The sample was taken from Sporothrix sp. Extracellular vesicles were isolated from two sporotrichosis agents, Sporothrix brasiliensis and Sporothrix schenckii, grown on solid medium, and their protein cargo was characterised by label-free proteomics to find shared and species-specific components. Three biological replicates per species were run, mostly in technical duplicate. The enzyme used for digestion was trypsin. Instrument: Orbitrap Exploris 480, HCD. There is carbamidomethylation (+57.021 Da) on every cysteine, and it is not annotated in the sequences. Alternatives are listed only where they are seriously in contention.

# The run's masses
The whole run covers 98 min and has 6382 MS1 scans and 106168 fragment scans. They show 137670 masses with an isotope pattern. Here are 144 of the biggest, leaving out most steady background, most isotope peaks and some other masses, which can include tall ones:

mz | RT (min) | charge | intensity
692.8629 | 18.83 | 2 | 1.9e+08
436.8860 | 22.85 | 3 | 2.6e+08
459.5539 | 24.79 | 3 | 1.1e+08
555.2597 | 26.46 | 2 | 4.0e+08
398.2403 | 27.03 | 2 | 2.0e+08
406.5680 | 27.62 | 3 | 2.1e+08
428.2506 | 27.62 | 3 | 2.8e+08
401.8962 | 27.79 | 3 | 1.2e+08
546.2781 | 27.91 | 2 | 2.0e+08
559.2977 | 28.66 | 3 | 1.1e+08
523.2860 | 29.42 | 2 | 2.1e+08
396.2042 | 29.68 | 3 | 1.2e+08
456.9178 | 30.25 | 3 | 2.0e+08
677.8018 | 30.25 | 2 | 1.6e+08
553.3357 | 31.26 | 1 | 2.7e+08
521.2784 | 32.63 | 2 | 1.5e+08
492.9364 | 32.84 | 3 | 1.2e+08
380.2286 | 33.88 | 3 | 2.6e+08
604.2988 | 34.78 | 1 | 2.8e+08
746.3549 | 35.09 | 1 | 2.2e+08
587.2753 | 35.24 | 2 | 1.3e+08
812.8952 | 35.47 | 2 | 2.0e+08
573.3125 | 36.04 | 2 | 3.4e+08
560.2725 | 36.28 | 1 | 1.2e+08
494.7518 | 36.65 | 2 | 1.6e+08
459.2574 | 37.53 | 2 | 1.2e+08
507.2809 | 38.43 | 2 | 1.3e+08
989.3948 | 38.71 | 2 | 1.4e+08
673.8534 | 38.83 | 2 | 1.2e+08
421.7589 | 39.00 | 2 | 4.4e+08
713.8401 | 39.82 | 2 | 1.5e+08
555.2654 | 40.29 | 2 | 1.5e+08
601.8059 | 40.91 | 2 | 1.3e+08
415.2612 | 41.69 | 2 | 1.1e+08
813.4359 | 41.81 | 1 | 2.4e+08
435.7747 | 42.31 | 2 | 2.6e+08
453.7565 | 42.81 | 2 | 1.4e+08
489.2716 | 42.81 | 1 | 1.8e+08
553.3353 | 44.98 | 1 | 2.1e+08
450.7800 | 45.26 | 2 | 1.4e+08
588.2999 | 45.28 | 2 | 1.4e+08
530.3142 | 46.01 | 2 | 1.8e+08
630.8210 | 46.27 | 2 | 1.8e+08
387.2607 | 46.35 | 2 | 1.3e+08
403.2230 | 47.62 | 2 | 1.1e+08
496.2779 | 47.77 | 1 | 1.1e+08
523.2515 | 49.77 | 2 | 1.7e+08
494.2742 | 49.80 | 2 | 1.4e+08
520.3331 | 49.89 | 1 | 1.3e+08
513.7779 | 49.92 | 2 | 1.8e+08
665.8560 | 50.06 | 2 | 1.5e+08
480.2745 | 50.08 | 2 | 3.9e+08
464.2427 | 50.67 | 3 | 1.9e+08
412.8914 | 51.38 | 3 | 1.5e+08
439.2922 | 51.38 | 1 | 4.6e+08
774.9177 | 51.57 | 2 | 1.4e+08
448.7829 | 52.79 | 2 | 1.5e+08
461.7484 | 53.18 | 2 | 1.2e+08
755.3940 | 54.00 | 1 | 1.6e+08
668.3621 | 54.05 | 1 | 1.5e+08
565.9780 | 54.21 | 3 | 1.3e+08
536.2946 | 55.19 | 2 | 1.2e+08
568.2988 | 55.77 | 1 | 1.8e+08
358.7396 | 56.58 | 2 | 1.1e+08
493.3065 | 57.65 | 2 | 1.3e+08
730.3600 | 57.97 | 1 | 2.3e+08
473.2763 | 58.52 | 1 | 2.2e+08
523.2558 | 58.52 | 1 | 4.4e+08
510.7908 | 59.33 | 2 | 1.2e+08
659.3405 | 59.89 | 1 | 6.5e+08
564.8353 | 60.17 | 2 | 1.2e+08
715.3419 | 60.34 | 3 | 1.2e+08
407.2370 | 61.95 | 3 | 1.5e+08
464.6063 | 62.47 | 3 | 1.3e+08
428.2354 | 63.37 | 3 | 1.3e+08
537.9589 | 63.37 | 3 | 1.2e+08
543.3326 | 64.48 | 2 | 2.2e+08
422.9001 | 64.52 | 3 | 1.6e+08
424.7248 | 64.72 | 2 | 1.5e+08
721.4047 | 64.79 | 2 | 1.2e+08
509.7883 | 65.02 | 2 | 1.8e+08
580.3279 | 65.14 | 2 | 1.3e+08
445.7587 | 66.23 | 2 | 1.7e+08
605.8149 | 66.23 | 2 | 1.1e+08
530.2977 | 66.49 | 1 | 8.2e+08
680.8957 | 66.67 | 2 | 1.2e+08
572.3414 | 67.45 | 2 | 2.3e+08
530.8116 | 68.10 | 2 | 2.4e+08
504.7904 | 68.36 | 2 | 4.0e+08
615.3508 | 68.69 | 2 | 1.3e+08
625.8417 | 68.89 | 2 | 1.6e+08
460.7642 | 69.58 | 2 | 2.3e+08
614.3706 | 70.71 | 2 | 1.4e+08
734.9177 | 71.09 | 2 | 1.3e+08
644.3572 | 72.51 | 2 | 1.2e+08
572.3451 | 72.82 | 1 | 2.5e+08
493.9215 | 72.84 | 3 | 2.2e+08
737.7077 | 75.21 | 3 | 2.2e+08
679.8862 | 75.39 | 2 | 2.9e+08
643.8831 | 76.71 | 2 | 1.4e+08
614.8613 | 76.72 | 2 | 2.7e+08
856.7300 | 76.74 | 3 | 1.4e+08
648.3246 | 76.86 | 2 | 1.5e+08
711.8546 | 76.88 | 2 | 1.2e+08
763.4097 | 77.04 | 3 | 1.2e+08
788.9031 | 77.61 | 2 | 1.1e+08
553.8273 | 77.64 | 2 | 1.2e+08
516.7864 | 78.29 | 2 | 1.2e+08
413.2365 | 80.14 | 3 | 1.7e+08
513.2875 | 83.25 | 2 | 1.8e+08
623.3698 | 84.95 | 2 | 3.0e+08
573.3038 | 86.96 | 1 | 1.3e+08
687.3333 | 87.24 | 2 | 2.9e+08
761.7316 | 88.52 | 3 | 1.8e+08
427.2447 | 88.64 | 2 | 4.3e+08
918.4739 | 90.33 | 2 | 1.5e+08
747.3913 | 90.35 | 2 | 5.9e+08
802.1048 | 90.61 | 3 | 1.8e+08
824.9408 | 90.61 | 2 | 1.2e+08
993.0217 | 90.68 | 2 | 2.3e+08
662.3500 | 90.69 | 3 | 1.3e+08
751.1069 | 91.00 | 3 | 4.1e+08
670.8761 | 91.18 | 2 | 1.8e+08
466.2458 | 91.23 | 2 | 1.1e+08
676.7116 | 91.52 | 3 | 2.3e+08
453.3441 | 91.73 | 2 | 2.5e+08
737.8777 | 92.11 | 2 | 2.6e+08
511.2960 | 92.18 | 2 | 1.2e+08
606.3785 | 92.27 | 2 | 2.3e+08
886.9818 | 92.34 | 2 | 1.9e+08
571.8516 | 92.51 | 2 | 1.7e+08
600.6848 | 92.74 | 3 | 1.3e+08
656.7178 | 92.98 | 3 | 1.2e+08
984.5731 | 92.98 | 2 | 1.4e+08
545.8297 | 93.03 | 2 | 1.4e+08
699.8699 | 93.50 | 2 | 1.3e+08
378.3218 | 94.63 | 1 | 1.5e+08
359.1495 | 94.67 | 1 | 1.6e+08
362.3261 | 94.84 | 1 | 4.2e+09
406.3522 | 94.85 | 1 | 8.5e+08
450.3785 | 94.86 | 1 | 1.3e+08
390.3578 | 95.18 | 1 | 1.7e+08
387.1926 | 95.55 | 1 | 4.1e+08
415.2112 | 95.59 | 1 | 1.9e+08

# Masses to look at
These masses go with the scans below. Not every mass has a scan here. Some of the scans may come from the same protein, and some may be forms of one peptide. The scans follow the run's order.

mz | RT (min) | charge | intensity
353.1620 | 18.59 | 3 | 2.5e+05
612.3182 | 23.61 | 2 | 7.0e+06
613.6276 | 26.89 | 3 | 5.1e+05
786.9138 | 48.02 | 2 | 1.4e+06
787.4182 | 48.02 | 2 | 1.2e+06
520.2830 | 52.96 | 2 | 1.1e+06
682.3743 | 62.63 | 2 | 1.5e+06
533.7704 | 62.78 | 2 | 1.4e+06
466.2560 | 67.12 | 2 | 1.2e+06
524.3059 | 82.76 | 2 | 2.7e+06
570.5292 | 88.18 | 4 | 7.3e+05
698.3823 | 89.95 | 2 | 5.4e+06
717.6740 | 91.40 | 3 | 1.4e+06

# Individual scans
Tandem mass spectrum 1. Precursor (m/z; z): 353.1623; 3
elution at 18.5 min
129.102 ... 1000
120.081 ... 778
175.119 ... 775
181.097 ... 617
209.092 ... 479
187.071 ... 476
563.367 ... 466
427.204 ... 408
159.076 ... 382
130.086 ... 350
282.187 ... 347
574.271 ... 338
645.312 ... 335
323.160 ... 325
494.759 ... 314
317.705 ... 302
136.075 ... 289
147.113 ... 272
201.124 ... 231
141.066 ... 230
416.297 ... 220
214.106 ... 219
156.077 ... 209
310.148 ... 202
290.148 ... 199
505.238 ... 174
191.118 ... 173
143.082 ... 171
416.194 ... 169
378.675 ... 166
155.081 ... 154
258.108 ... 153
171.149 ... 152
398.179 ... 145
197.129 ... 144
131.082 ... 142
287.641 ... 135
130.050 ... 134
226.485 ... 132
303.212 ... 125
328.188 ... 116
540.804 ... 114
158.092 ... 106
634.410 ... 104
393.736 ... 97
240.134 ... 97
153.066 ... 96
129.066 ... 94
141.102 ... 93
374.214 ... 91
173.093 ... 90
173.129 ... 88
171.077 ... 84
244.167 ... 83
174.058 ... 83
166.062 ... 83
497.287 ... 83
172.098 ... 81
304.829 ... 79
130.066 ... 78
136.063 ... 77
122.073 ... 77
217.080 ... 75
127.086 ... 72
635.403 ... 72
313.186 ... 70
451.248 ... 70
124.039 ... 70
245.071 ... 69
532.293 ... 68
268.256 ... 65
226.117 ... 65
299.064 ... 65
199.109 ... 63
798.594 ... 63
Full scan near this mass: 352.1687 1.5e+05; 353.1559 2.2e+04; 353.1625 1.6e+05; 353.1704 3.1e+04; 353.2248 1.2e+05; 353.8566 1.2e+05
Sequence: EPGEAFHDR, firm, 99%
Fragment assignments:
120.081: F immonium
158.092: y(1)-NH3
175.119: y(1)
199.109: a(2)
209.092: b(2)-H2O
214.106: y(3)²⁺
258.108: int(GEA)
287.641: y(4)²⁺
290.148: y(2)
310.148: y(8)³⁺
323.160: y(5)²⁺
378.675: y(6)-H2O²⁺
416.194: y(7)²⁺
427.204: y(3)
574.271: y(4)
645.312: y(5)

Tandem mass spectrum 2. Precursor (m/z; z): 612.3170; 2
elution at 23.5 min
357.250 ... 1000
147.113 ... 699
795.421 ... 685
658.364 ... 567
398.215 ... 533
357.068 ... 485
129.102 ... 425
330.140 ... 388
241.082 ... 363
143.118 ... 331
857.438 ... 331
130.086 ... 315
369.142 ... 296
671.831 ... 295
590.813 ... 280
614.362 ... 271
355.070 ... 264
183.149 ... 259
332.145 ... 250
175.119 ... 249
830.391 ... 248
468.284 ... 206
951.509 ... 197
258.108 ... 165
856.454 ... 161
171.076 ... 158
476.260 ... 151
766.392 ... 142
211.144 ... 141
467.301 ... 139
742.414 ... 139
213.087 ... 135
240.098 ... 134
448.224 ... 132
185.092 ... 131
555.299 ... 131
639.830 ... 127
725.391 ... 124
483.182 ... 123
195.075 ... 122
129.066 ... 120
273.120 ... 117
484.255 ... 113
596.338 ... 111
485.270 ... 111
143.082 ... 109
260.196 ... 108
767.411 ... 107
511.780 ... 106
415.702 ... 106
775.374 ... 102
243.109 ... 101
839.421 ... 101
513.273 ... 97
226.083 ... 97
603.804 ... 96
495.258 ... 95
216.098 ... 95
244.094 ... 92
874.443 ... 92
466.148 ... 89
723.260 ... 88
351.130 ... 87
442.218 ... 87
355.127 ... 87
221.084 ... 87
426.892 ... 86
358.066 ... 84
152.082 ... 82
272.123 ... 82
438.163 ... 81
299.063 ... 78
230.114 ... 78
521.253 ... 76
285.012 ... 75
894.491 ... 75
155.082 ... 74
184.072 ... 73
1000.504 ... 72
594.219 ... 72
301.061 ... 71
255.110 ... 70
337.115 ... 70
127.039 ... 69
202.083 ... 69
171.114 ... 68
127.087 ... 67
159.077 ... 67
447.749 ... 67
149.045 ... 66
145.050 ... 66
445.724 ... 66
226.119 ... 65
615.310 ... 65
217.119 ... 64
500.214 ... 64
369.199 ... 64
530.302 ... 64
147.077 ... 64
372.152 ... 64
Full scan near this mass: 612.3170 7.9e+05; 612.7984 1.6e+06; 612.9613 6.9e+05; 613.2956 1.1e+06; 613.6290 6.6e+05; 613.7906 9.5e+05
Sequence: SAAAQHQLNQR, fair, 65%
Fragment assignments:
159.077: b(2)
175.119: y(1)
230.114: b(3)
398.215: y(6)²⁺
513.273: y(4)-NH3
530.302: y(4)
603.804: precursor-NH3²⁺
658.364: y(5)
795.421: y(6)

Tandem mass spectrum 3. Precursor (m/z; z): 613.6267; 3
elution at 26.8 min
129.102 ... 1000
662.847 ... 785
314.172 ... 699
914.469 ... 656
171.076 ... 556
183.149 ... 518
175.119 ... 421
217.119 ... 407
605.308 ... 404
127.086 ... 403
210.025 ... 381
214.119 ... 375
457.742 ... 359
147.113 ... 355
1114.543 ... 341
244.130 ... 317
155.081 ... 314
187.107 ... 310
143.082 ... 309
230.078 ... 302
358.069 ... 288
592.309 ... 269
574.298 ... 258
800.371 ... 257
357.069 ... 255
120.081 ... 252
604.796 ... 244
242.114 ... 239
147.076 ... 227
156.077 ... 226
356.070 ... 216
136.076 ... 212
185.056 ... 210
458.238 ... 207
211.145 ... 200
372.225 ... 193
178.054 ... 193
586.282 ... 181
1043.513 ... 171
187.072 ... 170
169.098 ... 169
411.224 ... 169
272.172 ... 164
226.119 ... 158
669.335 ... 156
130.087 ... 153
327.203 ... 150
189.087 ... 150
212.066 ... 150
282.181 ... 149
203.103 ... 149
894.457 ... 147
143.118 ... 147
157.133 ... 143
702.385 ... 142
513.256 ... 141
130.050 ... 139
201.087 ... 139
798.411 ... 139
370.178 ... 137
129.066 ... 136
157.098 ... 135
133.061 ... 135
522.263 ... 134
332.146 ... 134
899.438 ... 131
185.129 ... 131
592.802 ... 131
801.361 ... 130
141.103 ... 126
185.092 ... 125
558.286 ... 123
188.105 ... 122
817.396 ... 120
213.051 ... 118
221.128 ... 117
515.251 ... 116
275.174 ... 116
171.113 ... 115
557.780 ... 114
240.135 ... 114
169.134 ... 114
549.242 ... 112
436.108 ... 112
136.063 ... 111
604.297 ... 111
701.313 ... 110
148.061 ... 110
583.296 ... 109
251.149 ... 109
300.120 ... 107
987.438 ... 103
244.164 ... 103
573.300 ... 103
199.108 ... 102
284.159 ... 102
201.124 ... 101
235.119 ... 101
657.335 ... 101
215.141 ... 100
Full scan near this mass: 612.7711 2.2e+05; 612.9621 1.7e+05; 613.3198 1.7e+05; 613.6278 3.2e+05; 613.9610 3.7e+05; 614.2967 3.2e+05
Sequence: DNNGNPIAEPDKSNPTR, firm, 99%
Fragment assignments:
175.119: y(1)
212.066: b(2)-H2O
213.051: b(2)-NH3
230.078: b(2)
244.130: y(4)²⁺
282.181: int(PIA)
314.172: int(IAE)
411.224: int(PIAE)
457.742: y(8)²⁺
513.256: y(9)-H2O²⁺
522.263: y(9)²⁺
557.780: y(10)²⁺
558.286: y(10)²⁺ 13C
574.298: y(5)
605.308: y(11)-H2O²⁺
662.847: y(12)²⁺
702.385: y(6)
914.469: y(8)
1043.513: y(9)
1114.543: y(10)

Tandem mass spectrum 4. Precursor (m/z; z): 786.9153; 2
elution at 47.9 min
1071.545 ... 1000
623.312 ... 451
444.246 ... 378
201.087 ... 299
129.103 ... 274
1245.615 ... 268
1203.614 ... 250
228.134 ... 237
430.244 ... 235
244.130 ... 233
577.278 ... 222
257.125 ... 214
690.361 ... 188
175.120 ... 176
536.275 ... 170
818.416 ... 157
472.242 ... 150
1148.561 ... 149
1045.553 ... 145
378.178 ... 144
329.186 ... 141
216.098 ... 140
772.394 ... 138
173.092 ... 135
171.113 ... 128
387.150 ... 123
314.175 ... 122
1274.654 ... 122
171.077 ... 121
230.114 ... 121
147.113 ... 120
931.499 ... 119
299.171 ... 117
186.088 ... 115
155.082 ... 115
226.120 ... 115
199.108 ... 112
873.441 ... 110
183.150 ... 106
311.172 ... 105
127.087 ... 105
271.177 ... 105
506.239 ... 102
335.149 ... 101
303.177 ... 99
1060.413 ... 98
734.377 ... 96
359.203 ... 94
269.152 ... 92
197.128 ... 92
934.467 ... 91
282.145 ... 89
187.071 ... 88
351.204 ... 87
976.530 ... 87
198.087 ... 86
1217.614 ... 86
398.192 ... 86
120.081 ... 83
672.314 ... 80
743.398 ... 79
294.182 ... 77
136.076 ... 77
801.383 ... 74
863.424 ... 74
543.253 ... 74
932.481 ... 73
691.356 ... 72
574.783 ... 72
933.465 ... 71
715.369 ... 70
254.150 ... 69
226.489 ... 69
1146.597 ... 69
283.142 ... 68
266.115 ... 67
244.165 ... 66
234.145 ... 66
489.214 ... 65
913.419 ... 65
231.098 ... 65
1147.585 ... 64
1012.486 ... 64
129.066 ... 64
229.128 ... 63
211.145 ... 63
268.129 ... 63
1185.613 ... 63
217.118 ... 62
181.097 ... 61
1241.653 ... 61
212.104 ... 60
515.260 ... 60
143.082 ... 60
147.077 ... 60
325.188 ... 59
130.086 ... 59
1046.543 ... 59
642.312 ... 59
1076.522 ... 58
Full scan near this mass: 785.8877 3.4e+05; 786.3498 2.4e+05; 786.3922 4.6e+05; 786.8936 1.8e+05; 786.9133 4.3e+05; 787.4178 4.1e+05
Sequence: IGGAAGTNLQLAQCAK, firm, 99%
Fragment assignments:
129.103: y(1)-H2O
130.086: y(1)-NH3
147.113: y(1)
171.113: b(2)
228.134: b(3)
271.177: a(4)
299.171: b(4)
378.178: y(3)
489.214: y(4)-NH3
506.239: y(4)
577.278: y(5)
642.312: b(8)
690.361: y(6)
801.383: y(7)-NH3
818.416: y(7)
931.499: y(8)
1045.553: y(9)
1146.597: y(10)
1185.613: y(11)-H2O
1203.614: y(11)
1274.654: y(12)

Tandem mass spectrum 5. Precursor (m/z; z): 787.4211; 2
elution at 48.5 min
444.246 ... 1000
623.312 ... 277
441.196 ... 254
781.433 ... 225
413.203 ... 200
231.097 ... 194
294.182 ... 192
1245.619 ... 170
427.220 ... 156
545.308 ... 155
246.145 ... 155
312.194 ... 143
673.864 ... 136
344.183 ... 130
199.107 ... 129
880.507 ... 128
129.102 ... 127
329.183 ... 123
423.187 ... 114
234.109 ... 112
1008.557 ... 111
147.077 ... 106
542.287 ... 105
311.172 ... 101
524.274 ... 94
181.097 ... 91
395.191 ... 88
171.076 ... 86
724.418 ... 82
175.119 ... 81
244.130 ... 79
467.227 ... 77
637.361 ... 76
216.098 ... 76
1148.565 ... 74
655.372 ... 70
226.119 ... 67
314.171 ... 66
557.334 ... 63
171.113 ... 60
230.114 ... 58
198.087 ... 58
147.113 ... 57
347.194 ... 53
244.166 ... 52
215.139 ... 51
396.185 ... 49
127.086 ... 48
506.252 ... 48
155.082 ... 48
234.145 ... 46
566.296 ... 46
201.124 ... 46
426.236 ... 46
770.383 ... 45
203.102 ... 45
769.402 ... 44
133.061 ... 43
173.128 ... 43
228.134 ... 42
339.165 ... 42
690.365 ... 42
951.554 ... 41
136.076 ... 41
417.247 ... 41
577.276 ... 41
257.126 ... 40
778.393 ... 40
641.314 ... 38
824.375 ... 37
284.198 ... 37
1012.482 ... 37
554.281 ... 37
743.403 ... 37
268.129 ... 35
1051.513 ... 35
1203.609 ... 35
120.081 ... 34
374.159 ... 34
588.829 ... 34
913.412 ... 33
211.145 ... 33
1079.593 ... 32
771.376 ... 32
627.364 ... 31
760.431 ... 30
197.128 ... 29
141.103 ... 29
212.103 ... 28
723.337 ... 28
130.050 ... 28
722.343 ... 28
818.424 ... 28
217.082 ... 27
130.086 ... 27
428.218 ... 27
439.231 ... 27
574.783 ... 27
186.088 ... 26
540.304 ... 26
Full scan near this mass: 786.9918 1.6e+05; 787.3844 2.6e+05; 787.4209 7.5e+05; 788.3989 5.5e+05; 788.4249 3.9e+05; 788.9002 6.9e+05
Sequence: IGGAAGTNLQLAQCAK selected as M+1, fair, 65%
Fragment assignments:
129.102: y(1)-H2O
130.086: y(1)-NH3
147.113: y(1)
171.113: b(2)
201.124: y(2)-NH3
228.134: b(3)
577.276: y(5)
690.365: y(6)
778.393: precursor-NH3²⁺
818.424: y(7)
1203.609: y(11)

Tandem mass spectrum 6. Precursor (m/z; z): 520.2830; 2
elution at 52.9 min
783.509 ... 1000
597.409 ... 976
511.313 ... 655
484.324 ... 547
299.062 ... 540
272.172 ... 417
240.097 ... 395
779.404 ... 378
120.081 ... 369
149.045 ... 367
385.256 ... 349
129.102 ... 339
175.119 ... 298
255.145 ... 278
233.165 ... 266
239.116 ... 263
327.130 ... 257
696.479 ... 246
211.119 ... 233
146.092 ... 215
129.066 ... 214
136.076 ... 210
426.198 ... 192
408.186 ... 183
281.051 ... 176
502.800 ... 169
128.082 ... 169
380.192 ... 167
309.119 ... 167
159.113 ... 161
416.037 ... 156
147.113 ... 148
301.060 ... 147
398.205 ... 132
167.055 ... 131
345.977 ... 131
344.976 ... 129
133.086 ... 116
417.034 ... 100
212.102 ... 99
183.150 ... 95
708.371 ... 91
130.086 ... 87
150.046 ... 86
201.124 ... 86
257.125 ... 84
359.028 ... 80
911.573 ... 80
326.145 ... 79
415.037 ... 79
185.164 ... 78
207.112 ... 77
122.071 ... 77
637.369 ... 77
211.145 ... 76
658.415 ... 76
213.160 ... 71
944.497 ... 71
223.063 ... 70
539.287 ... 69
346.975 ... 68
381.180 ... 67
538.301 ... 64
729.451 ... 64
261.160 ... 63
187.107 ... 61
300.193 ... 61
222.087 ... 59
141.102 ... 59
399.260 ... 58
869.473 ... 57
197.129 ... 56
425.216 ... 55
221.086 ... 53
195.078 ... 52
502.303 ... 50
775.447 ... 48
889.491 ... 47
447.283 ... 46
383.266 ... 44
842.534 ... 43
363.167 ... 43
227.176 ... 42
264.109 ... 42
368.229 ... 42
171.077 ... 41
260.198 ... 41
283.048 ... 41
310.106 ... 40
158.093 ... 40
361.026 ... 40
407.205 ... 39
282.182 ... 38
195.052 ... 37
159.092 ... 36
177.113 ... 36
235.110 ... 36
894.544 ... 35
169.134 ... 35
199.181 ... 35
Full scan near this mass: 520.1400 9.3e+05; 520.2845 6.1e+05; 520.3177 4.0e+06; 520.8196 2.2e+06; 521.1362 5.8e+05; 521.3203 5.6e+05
Sequence: FIAYEQIR, good, 85%
Fragment assignments:
120.081: F immonium
136.076: Y immonium
158.093: y(1)-NH3
175.119: y(1)
233.165: a(2)
261.160: b(2)
708.371: y(5)
779.404: y(6)

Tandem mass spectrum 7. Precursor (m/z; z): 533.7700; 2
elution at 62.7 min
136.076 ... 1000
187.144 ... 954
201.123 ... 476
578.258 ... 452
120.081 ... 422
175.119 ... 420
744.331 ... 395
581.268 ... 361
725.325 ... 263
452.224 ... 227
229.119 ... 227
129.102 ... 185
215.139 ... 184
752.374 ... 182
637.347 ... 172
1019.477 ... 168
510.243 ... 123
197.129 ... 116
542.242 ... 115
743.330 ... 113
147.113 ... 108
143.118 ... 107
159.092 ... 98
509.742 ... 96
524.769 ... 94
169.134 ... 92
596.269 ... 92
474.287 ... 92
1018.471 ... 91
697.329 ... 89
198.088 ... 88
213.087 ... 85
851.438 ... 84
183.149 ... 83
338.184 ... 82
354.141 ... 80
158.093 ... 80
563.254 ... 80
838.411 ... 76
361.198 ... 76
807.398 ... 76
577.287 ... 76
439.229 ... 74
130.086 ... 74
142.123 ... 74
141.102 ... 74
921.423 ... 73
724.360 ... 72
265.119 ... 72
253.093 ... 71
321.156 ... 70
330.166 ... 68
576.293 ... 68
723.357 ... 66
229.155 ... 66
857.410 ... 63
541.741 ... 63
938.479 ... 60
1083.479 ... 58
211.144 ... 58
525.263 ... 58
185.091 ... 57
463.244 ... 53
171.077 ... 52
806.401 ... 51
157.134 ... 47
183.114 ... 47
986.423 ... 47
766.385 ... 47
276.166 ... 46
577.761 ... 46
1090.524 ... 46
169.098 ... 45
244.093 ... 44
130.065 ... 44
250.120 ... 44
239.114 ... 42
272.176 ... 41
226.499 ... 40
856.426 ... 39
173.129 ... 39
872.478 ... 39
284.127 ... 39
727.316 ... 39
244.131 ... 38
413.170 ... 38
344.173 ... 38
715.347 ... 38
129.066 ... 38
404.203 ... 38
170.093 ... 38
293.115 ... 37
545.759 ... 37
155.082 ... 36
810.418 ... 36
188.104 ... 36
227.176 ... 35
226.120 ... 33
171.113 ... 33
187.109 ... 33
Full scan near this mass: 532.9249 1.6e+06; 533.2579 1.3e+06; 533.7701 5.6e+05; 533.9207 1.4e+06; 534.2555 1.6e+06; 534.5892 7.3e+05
Sequence: QSVDYLWR, firm, 99%
Fragment assignments:
136.076: Y immonium
158.093: y(1)-NH3
159.092: W immonium
175.119: y(1)
188.104: a(2)
198.088: b(2)-H2O
344.173: y(2)-NH3
361.198: y(2)
413.170: b(4)-NH3
474.287: y(3)
524.769: precursor-H2O²⁺
525.263: precursor-NH3²⁺
637.347: y(4)
752.374: y(5)
851.438: y(6)
938.479: y(7)
Likely co-fragmented peptide: EITHDFLYENYR/3 at m/z 533.92, with y(2) 338.184, y(3) 452.224, y(4) 581.268, b(5) 596.269, y(5) 744.331, b(7) 856.426

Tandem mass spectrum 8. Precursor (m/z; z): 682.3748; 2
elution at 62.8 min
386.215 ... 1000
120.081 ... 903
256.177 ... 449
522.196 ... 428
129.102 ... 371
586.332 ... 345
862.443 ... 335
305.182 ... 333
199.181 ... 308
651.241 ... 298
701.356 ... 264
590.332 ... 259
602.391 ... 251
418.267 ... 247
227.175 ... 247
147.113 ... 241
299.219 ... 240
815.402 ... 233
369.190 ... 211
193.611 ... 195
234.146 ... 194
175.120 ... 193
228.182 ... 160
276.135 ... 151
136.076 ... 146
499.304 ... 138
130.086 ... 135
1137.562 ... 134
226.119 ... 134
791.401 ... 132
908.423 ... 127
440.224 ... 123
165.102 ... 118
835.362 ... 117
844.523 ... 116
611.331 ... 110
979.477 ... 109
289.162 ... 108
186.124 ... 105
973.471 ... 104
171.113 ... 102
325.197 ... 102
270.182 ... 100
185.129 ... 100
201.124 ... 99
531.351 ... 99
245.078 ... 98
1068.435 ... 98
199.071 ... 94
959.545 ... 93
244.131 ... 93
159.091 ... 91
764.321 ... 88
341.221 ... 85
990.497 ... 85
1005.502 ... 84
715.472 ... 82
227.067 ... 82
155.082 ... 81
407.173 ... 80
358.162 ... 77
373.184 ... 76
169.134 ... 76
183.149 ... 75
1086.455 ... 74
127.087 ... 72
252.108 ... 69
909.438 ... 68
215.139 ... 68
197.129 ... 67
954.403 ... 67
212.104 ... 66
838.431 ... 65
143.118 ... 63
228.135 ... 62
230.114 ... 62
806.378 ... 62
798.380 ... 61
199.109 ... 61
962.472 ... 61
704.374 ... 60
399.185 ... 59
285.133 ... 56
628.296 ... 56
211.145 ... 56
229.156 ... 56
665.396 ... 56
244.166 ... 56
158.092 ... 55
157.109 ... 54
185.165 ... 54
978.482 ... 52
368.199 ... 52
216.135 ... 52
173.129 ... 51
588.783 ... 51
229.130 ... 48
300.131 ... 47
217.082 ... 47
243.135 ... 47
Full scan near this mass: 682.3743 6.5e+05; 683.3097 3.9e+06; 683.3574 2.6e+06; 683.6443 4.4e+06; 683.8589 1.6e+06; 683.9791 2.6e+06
Sequence: ILFQASNPQFAK, firm, 99%
Fragment assignments:
120.081: F immonium
129.102: y(1)-H2O
130.086: y(1)-NH3
147.113: y(1)
199.181: a(2)
201.124: y(2)-NH3
227.175: b(2)
373.184: int(PQF)
590.332: y(5)
704.374: y(6)
791.401: y(7)
862.443: y(8)
973.471: y(9)-NH3
990.497: y(9)
1137.562: y(10)

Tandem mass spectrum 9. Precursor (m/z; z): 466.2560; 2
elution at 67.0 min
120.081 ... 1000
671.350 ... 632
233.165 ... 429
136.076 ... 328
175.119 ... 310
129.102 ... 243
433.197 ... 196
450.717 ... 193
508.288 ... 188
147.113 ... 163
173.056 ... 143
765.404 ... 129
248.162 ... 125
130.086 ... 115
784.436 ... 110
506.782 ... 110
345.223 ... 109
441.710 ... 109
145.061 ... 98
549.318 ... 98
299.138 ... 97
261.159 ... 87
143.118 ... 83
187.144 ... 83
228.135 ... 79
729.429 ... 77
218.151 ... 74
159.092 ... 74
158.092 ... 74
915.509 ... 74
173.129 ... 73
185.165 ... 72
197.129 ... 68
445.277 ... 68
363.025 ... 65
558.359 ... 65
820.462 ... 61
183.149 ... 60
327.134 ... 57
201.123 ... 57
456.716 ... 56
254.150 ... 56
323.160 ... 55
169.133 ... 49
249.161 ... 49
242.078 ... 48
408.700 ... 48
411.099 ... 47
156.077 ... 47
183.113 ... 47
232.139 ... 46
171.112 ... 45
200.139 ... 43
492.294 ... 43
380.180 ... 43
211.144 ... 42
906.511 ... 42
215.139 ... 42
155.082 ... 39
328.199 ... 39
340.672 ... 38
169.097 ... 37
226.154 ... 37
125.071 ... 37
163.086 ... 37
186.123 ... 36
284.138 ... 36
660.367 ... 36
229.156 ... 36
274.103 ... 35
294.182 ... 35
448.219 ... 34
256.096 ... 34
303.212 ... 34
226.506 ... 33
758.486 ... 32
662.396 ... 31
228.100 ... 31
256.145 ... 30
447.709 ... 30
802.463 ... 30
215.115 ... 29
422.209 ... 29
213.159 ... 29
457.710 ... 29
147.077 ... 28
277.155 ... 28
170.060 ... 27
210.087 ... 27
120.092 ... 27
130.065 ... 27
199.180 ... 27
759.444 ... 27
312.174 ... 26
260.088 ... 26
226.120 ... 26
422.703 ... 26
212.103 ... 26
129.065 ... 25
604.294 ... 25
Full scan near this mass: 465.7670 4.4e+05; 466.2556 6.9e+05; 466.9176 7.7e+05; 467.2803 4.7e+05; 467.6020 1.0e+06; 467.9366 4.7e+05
Sequence: FLYYLGR, good, 95%
Fragment assignments:
120.081: F immonium
136.076: Y immonium
143.118: int(LG-CO)
158.092: y(1)-NH3
171.112: int(LG)
175.119: y(1)
215.115: y(2)-NH3
232.139: y(2)
233.165: a(2)
249.161: int(LY-CO)
261.159: b(2)
277.155: int(LY)
299.138: int(YY-CO)
327.134: int(YY)
328.199: y(3)-NH3
345.223: y(3)
508.288: y(4)
671.350: y(5)
784.436: y(6)

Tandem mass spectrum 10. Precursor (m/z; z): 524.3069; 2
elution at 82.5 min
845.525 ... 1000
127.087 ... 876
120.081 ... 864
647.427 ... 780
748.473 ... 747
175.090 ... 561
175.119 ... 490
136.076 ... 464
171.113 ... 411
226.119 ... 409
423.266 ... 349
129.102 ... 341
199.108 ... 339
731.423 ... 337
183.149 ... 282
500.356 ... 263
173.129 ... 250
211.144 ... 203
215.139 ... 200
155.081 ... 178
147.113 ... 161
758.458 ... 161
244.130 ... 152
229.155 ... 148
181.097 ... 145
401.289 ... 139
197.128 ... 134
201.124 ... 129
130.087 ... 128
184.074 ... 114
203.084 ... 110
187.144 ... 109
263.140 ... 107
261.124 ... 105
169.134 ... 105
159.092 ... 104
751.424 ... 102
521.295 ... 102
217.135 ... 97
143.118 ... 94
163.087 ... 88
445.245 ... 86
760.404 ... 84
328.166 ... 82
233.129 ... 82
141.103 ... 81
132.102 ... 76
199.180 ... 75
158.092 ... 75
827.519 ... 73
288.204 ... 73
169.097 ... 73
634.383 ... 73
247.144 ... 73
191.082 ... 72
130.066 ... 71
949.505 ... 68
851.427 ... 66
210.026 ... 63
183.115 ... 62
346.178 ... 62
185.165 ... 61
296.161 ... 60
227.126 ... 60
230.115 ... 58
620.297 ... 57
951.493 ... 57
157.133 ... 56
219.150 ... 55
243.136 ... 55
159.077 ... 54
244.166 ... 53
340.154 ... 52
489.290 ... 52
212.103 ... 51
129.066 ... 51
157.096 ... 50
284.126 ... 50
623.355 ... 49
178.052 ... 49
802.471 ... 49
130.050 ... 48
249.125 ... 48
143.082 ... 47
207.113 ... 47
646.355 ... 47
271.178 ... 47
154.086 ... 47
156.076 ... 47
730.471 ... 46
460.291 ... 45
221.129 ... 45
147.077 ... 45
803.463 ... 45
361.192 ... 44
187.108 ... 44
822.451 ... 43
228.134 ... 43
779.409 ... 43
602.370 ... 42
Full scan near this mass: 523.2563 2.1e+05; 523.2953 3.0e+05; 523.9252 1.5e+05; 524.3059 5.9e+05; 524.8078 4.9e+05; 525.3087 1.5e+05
Sequence: AMPTFVILR, firm, 99%
Fragment assignments:
120.081: F immonium
158.092: y(1)-NH3
175.090: a(2)
175.119: y(1)
203.084: b(2)
271.178: y(2)-NH3
288.204: y(2)
328.166: int(PTF-H2O)
346.178: int(PTF)
401.289: y(3)
423.266: y(7)²⁺
445.245: int(PTFV)
500.356: y(4)
647.427: y(5)
748.473: y(6)
760.404: b(7)
827.519: y(7)-H2O
845.525: y(7)

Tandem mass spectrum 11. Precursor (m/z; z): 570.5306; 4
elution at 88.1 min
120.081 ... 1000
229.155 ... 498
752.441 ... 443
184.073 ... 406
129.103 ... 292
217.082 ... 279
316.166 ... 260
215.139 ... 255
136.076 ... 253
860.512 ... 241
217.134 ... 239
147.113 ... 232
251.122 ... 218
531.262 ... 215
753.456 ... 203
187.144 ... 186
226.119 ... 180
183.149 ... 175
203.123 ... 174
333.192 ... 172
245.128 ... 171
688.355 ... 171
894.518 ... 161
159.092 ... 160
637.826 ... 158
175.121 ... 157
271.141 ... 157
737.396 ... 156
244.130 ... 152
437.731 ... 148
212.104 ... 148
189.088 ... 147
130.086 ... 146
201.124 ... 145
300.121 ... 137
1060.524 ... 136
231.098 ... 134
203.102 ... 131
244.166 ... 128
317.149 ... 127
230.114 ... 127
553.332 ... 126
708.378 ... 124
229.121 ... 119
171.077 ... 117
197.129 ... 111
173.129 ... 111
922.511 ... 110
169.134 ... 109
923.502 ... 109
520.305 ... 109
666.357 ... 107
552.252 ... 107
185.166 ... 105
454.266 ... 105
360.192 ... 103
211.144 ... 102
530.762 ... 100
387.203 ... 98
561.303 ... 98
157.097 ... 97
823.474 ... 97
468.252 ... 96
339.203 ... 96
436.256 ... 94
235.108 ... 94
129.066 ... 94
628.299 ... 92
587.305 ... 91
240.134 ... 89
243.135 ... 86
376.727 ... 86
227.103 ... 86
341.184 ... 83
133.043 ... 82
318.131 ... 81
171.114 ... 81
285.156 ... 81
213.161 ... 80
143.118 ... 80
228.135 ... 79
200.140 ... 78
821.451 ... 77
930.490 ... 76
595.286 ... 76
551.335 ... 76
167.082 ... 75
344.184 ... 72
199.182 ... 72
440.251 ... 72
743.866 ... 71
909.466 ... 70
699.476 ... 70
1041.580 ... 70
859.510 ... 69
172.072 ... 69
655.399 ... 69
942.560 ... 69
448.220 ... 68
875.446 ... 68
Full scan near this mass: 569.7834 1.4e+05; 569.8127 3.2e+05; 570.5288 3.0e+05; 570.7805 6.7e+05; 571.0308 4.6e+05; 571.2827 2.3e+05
Sequence: VGNLEDFETTIADHADTFRK, firm, 99%
Fragment assignments:
120.081: F immonium
129.103: a(2)
130.086: y(1)-NH3
147.113: y(1)
157.097: b(2)
217.134: y(3)-NH3²⁺
271.141: b(3)
285.156: int(GNL)
360.192: y(6)-H2O²⁺
437.731: y(7)²⁺
530.762: y(9)²⁺
551.335: y(4)
587.305: y(10)²⁺
628.299: b(6)
637.826: y(11)²⁺
666.357: y(5)
688.355: y(12)²⁺
737.396: y(6)
743.866: y(13)-H2O²⁺
1060.524: y(9)

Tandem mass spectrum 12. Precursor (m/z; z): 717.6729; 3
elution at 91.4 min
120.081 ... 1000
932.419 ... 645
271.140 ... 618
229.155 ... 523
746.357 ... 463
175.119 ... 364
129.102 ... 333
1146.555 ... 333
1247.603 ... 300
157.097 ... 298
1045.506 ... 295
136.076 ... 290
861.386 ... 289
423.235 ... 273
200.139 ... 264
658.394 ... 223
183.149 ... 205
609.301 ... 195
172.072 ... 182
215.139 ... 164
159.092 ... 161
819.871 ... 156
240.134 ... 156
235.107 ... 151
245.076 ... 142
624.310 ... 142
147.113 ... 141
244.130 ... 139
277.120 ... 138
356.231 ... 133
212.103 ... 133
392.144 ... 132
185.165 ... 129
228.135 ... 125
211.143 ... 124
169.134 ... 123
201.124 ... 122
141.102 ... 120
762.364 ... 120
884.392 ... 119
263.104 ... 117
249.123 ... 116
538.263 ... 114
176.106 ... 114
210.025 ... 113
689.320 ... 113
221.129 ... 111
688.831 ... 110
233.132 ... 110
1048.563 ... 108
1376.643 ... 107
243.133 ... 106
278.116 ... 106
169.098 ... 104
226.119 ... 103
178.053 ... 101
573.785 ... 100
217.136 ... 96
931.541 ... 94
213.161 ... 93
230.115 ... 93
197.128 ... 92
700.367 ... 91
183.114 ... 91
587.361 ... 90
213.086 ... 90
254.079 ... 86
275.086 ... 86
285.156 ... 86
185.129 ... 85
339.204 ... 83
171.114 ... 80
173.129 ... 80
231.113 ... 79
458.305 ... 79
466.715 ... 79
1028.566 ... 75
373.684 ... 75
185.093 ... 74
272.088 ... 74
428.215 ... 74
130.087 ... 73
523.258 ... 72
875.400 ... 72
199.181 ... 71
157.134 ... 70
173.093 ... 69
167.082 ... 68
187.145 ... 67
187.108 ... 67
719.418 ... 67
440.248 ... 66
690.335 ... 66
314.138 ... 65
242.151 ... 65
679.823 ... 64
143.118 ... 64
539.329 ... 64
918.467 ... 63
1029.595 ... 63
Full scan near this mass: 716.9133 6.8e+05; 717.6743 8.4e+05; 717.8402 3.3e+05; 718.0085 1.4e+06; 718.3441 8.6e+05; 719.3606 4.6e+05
Compared with scan 11, the neutral mass is about 128.10 Da lighter. The peaks in common include scan 11's b(2) and b(3). Moved by the same mass, divided by the ion's charge: that scan's y(4) to 423.235 (y(3) here), y(5) to 538.263 (y(4) here), y(6) to 609.301 (y(5) here), y(7)²⁺ to 373.684 (y(6)²⁺ here), y(9) to 932.419 (y(8) here).
Sequence: VGNLEDFETTIADHADTFR, firm, 99%
Fragment assignments:
120.081: F immonium
129.102: a(2)
157.097: b(2)
157.134: int(IA-CO)
172.072: int(GN)
175.119: y(1)
185.129: int(IA)
187.145: int(TI-CO)
197.128: int(TI-H2O)
200.139: int(NL-CO)
215.139: int(TI)
221.129: int(TF-CO)
228.135: int(NL)
231.113: int(TF-H2O)
235.107: int(DF-CO)
243.133: int(LE)
245.076: int(ED)
249.123: int(TF)
263.104: int(DF)
271.140: b(3)
277.120: int(FE)
285.156: int(GNL)
373.684: y(6)²⁺
392.144: int(EDF)
423.235: y(3)
466.715: y(8)²⁺
523.258: y(9)²⁺
538.263: y(4)
573.785: y(10)²⁺
609.301: y(5)
624.310: y(11)²⁺
679.823: y(12)-H2O²⁺
688.831: y(12)²⁺
746.357: y(6)
762.364: y(13)²⁺
819.871: y(14)²⁺
861.386: y(7)
875.400: y(15)-H2O²⁺
884.392: y(15)²⁺
932.419: y(8)
1045.506: y(9)
1146.555: y(10)
1247.603: y(11)
1376.643: y(12)

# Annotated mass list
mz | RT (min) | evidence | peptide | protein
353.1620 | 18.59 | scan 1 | EPGEAFHDR | RPN3
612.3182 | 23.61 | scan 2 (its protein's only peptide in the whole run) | SAAAQHQLNQR (uncertain) | C2H2-type domain-containing protein (A0ABP0AQ47), if the peptide is right (rests on one peptide)
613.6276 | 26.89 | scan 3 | DNNGNPIAEPDKSNPTR | DUF2406 domain-containing protein (A0ABP0BE46)
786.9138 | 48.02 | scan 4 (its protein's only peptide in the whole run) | IGGAAGTNLQLAQCAK | Rhamnogalacturonase A/B/Epimerase-like pectate lyase domain-containing protein (A0ABP0DE71) (rests on one peptide)
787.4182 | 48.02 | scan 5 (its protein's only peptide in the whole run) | IGGAAGTNLQLAQCAK selected as M+1 (uncertain) | Rhamnogalacturonase A/B/Epimerase-like pectate lyase domain-containing protein (A0ABP0DE71), if the peptide is right (rests on one peptide)
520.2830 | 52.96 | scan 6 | FIAYEQIR | Mitochondrial thiamine pyrophosphate carrier 1 (A0ABP0AY72)
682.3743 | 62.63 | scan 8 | ILFQASNPQFAK | Mitochondrial thiamine pyrophosphate carrier 1 (A0ABP0AY72)
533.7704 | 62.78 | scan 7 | QSVDYLWR | Mitochondrial thiamine pyrophosphate carrier 1 (A0ABP0AY72)
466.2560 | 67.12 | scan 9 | FLYYLGR | RPN3
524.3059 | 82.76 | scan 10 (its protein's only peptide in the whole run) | AMPTFVILR | Thioredoxin domain-containing protein (A0ABP0DVL2) (rests on one peptide)
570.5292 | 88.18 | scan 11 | VGNLEDFETTIADHADTFRK | RPN3
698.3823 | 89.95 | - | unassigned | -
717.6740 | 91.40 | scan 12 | VGNLEDFETTIADHADTFR | RPN3

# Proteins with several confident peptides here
- Scans 1, 9, 11 and 12: 4 peptides of 26S proteasome non-ATPase regulatory subunit (RPN3, A0ABP0CJP2, Sporothrix eucalyptigena). These scans cover residues 337-343, 419-438 and 521-529 of its 589 residues.
- Scans 6, 7 and 8: 3 peptides of Mitochondrial thiamine pyrophosphate carrier 1 (LEU5_1, A0ABP0AY72, Sporothrix eucalyptigena). These scans cover residues 53-60, 84-95 and 138-145 of its 387 residues.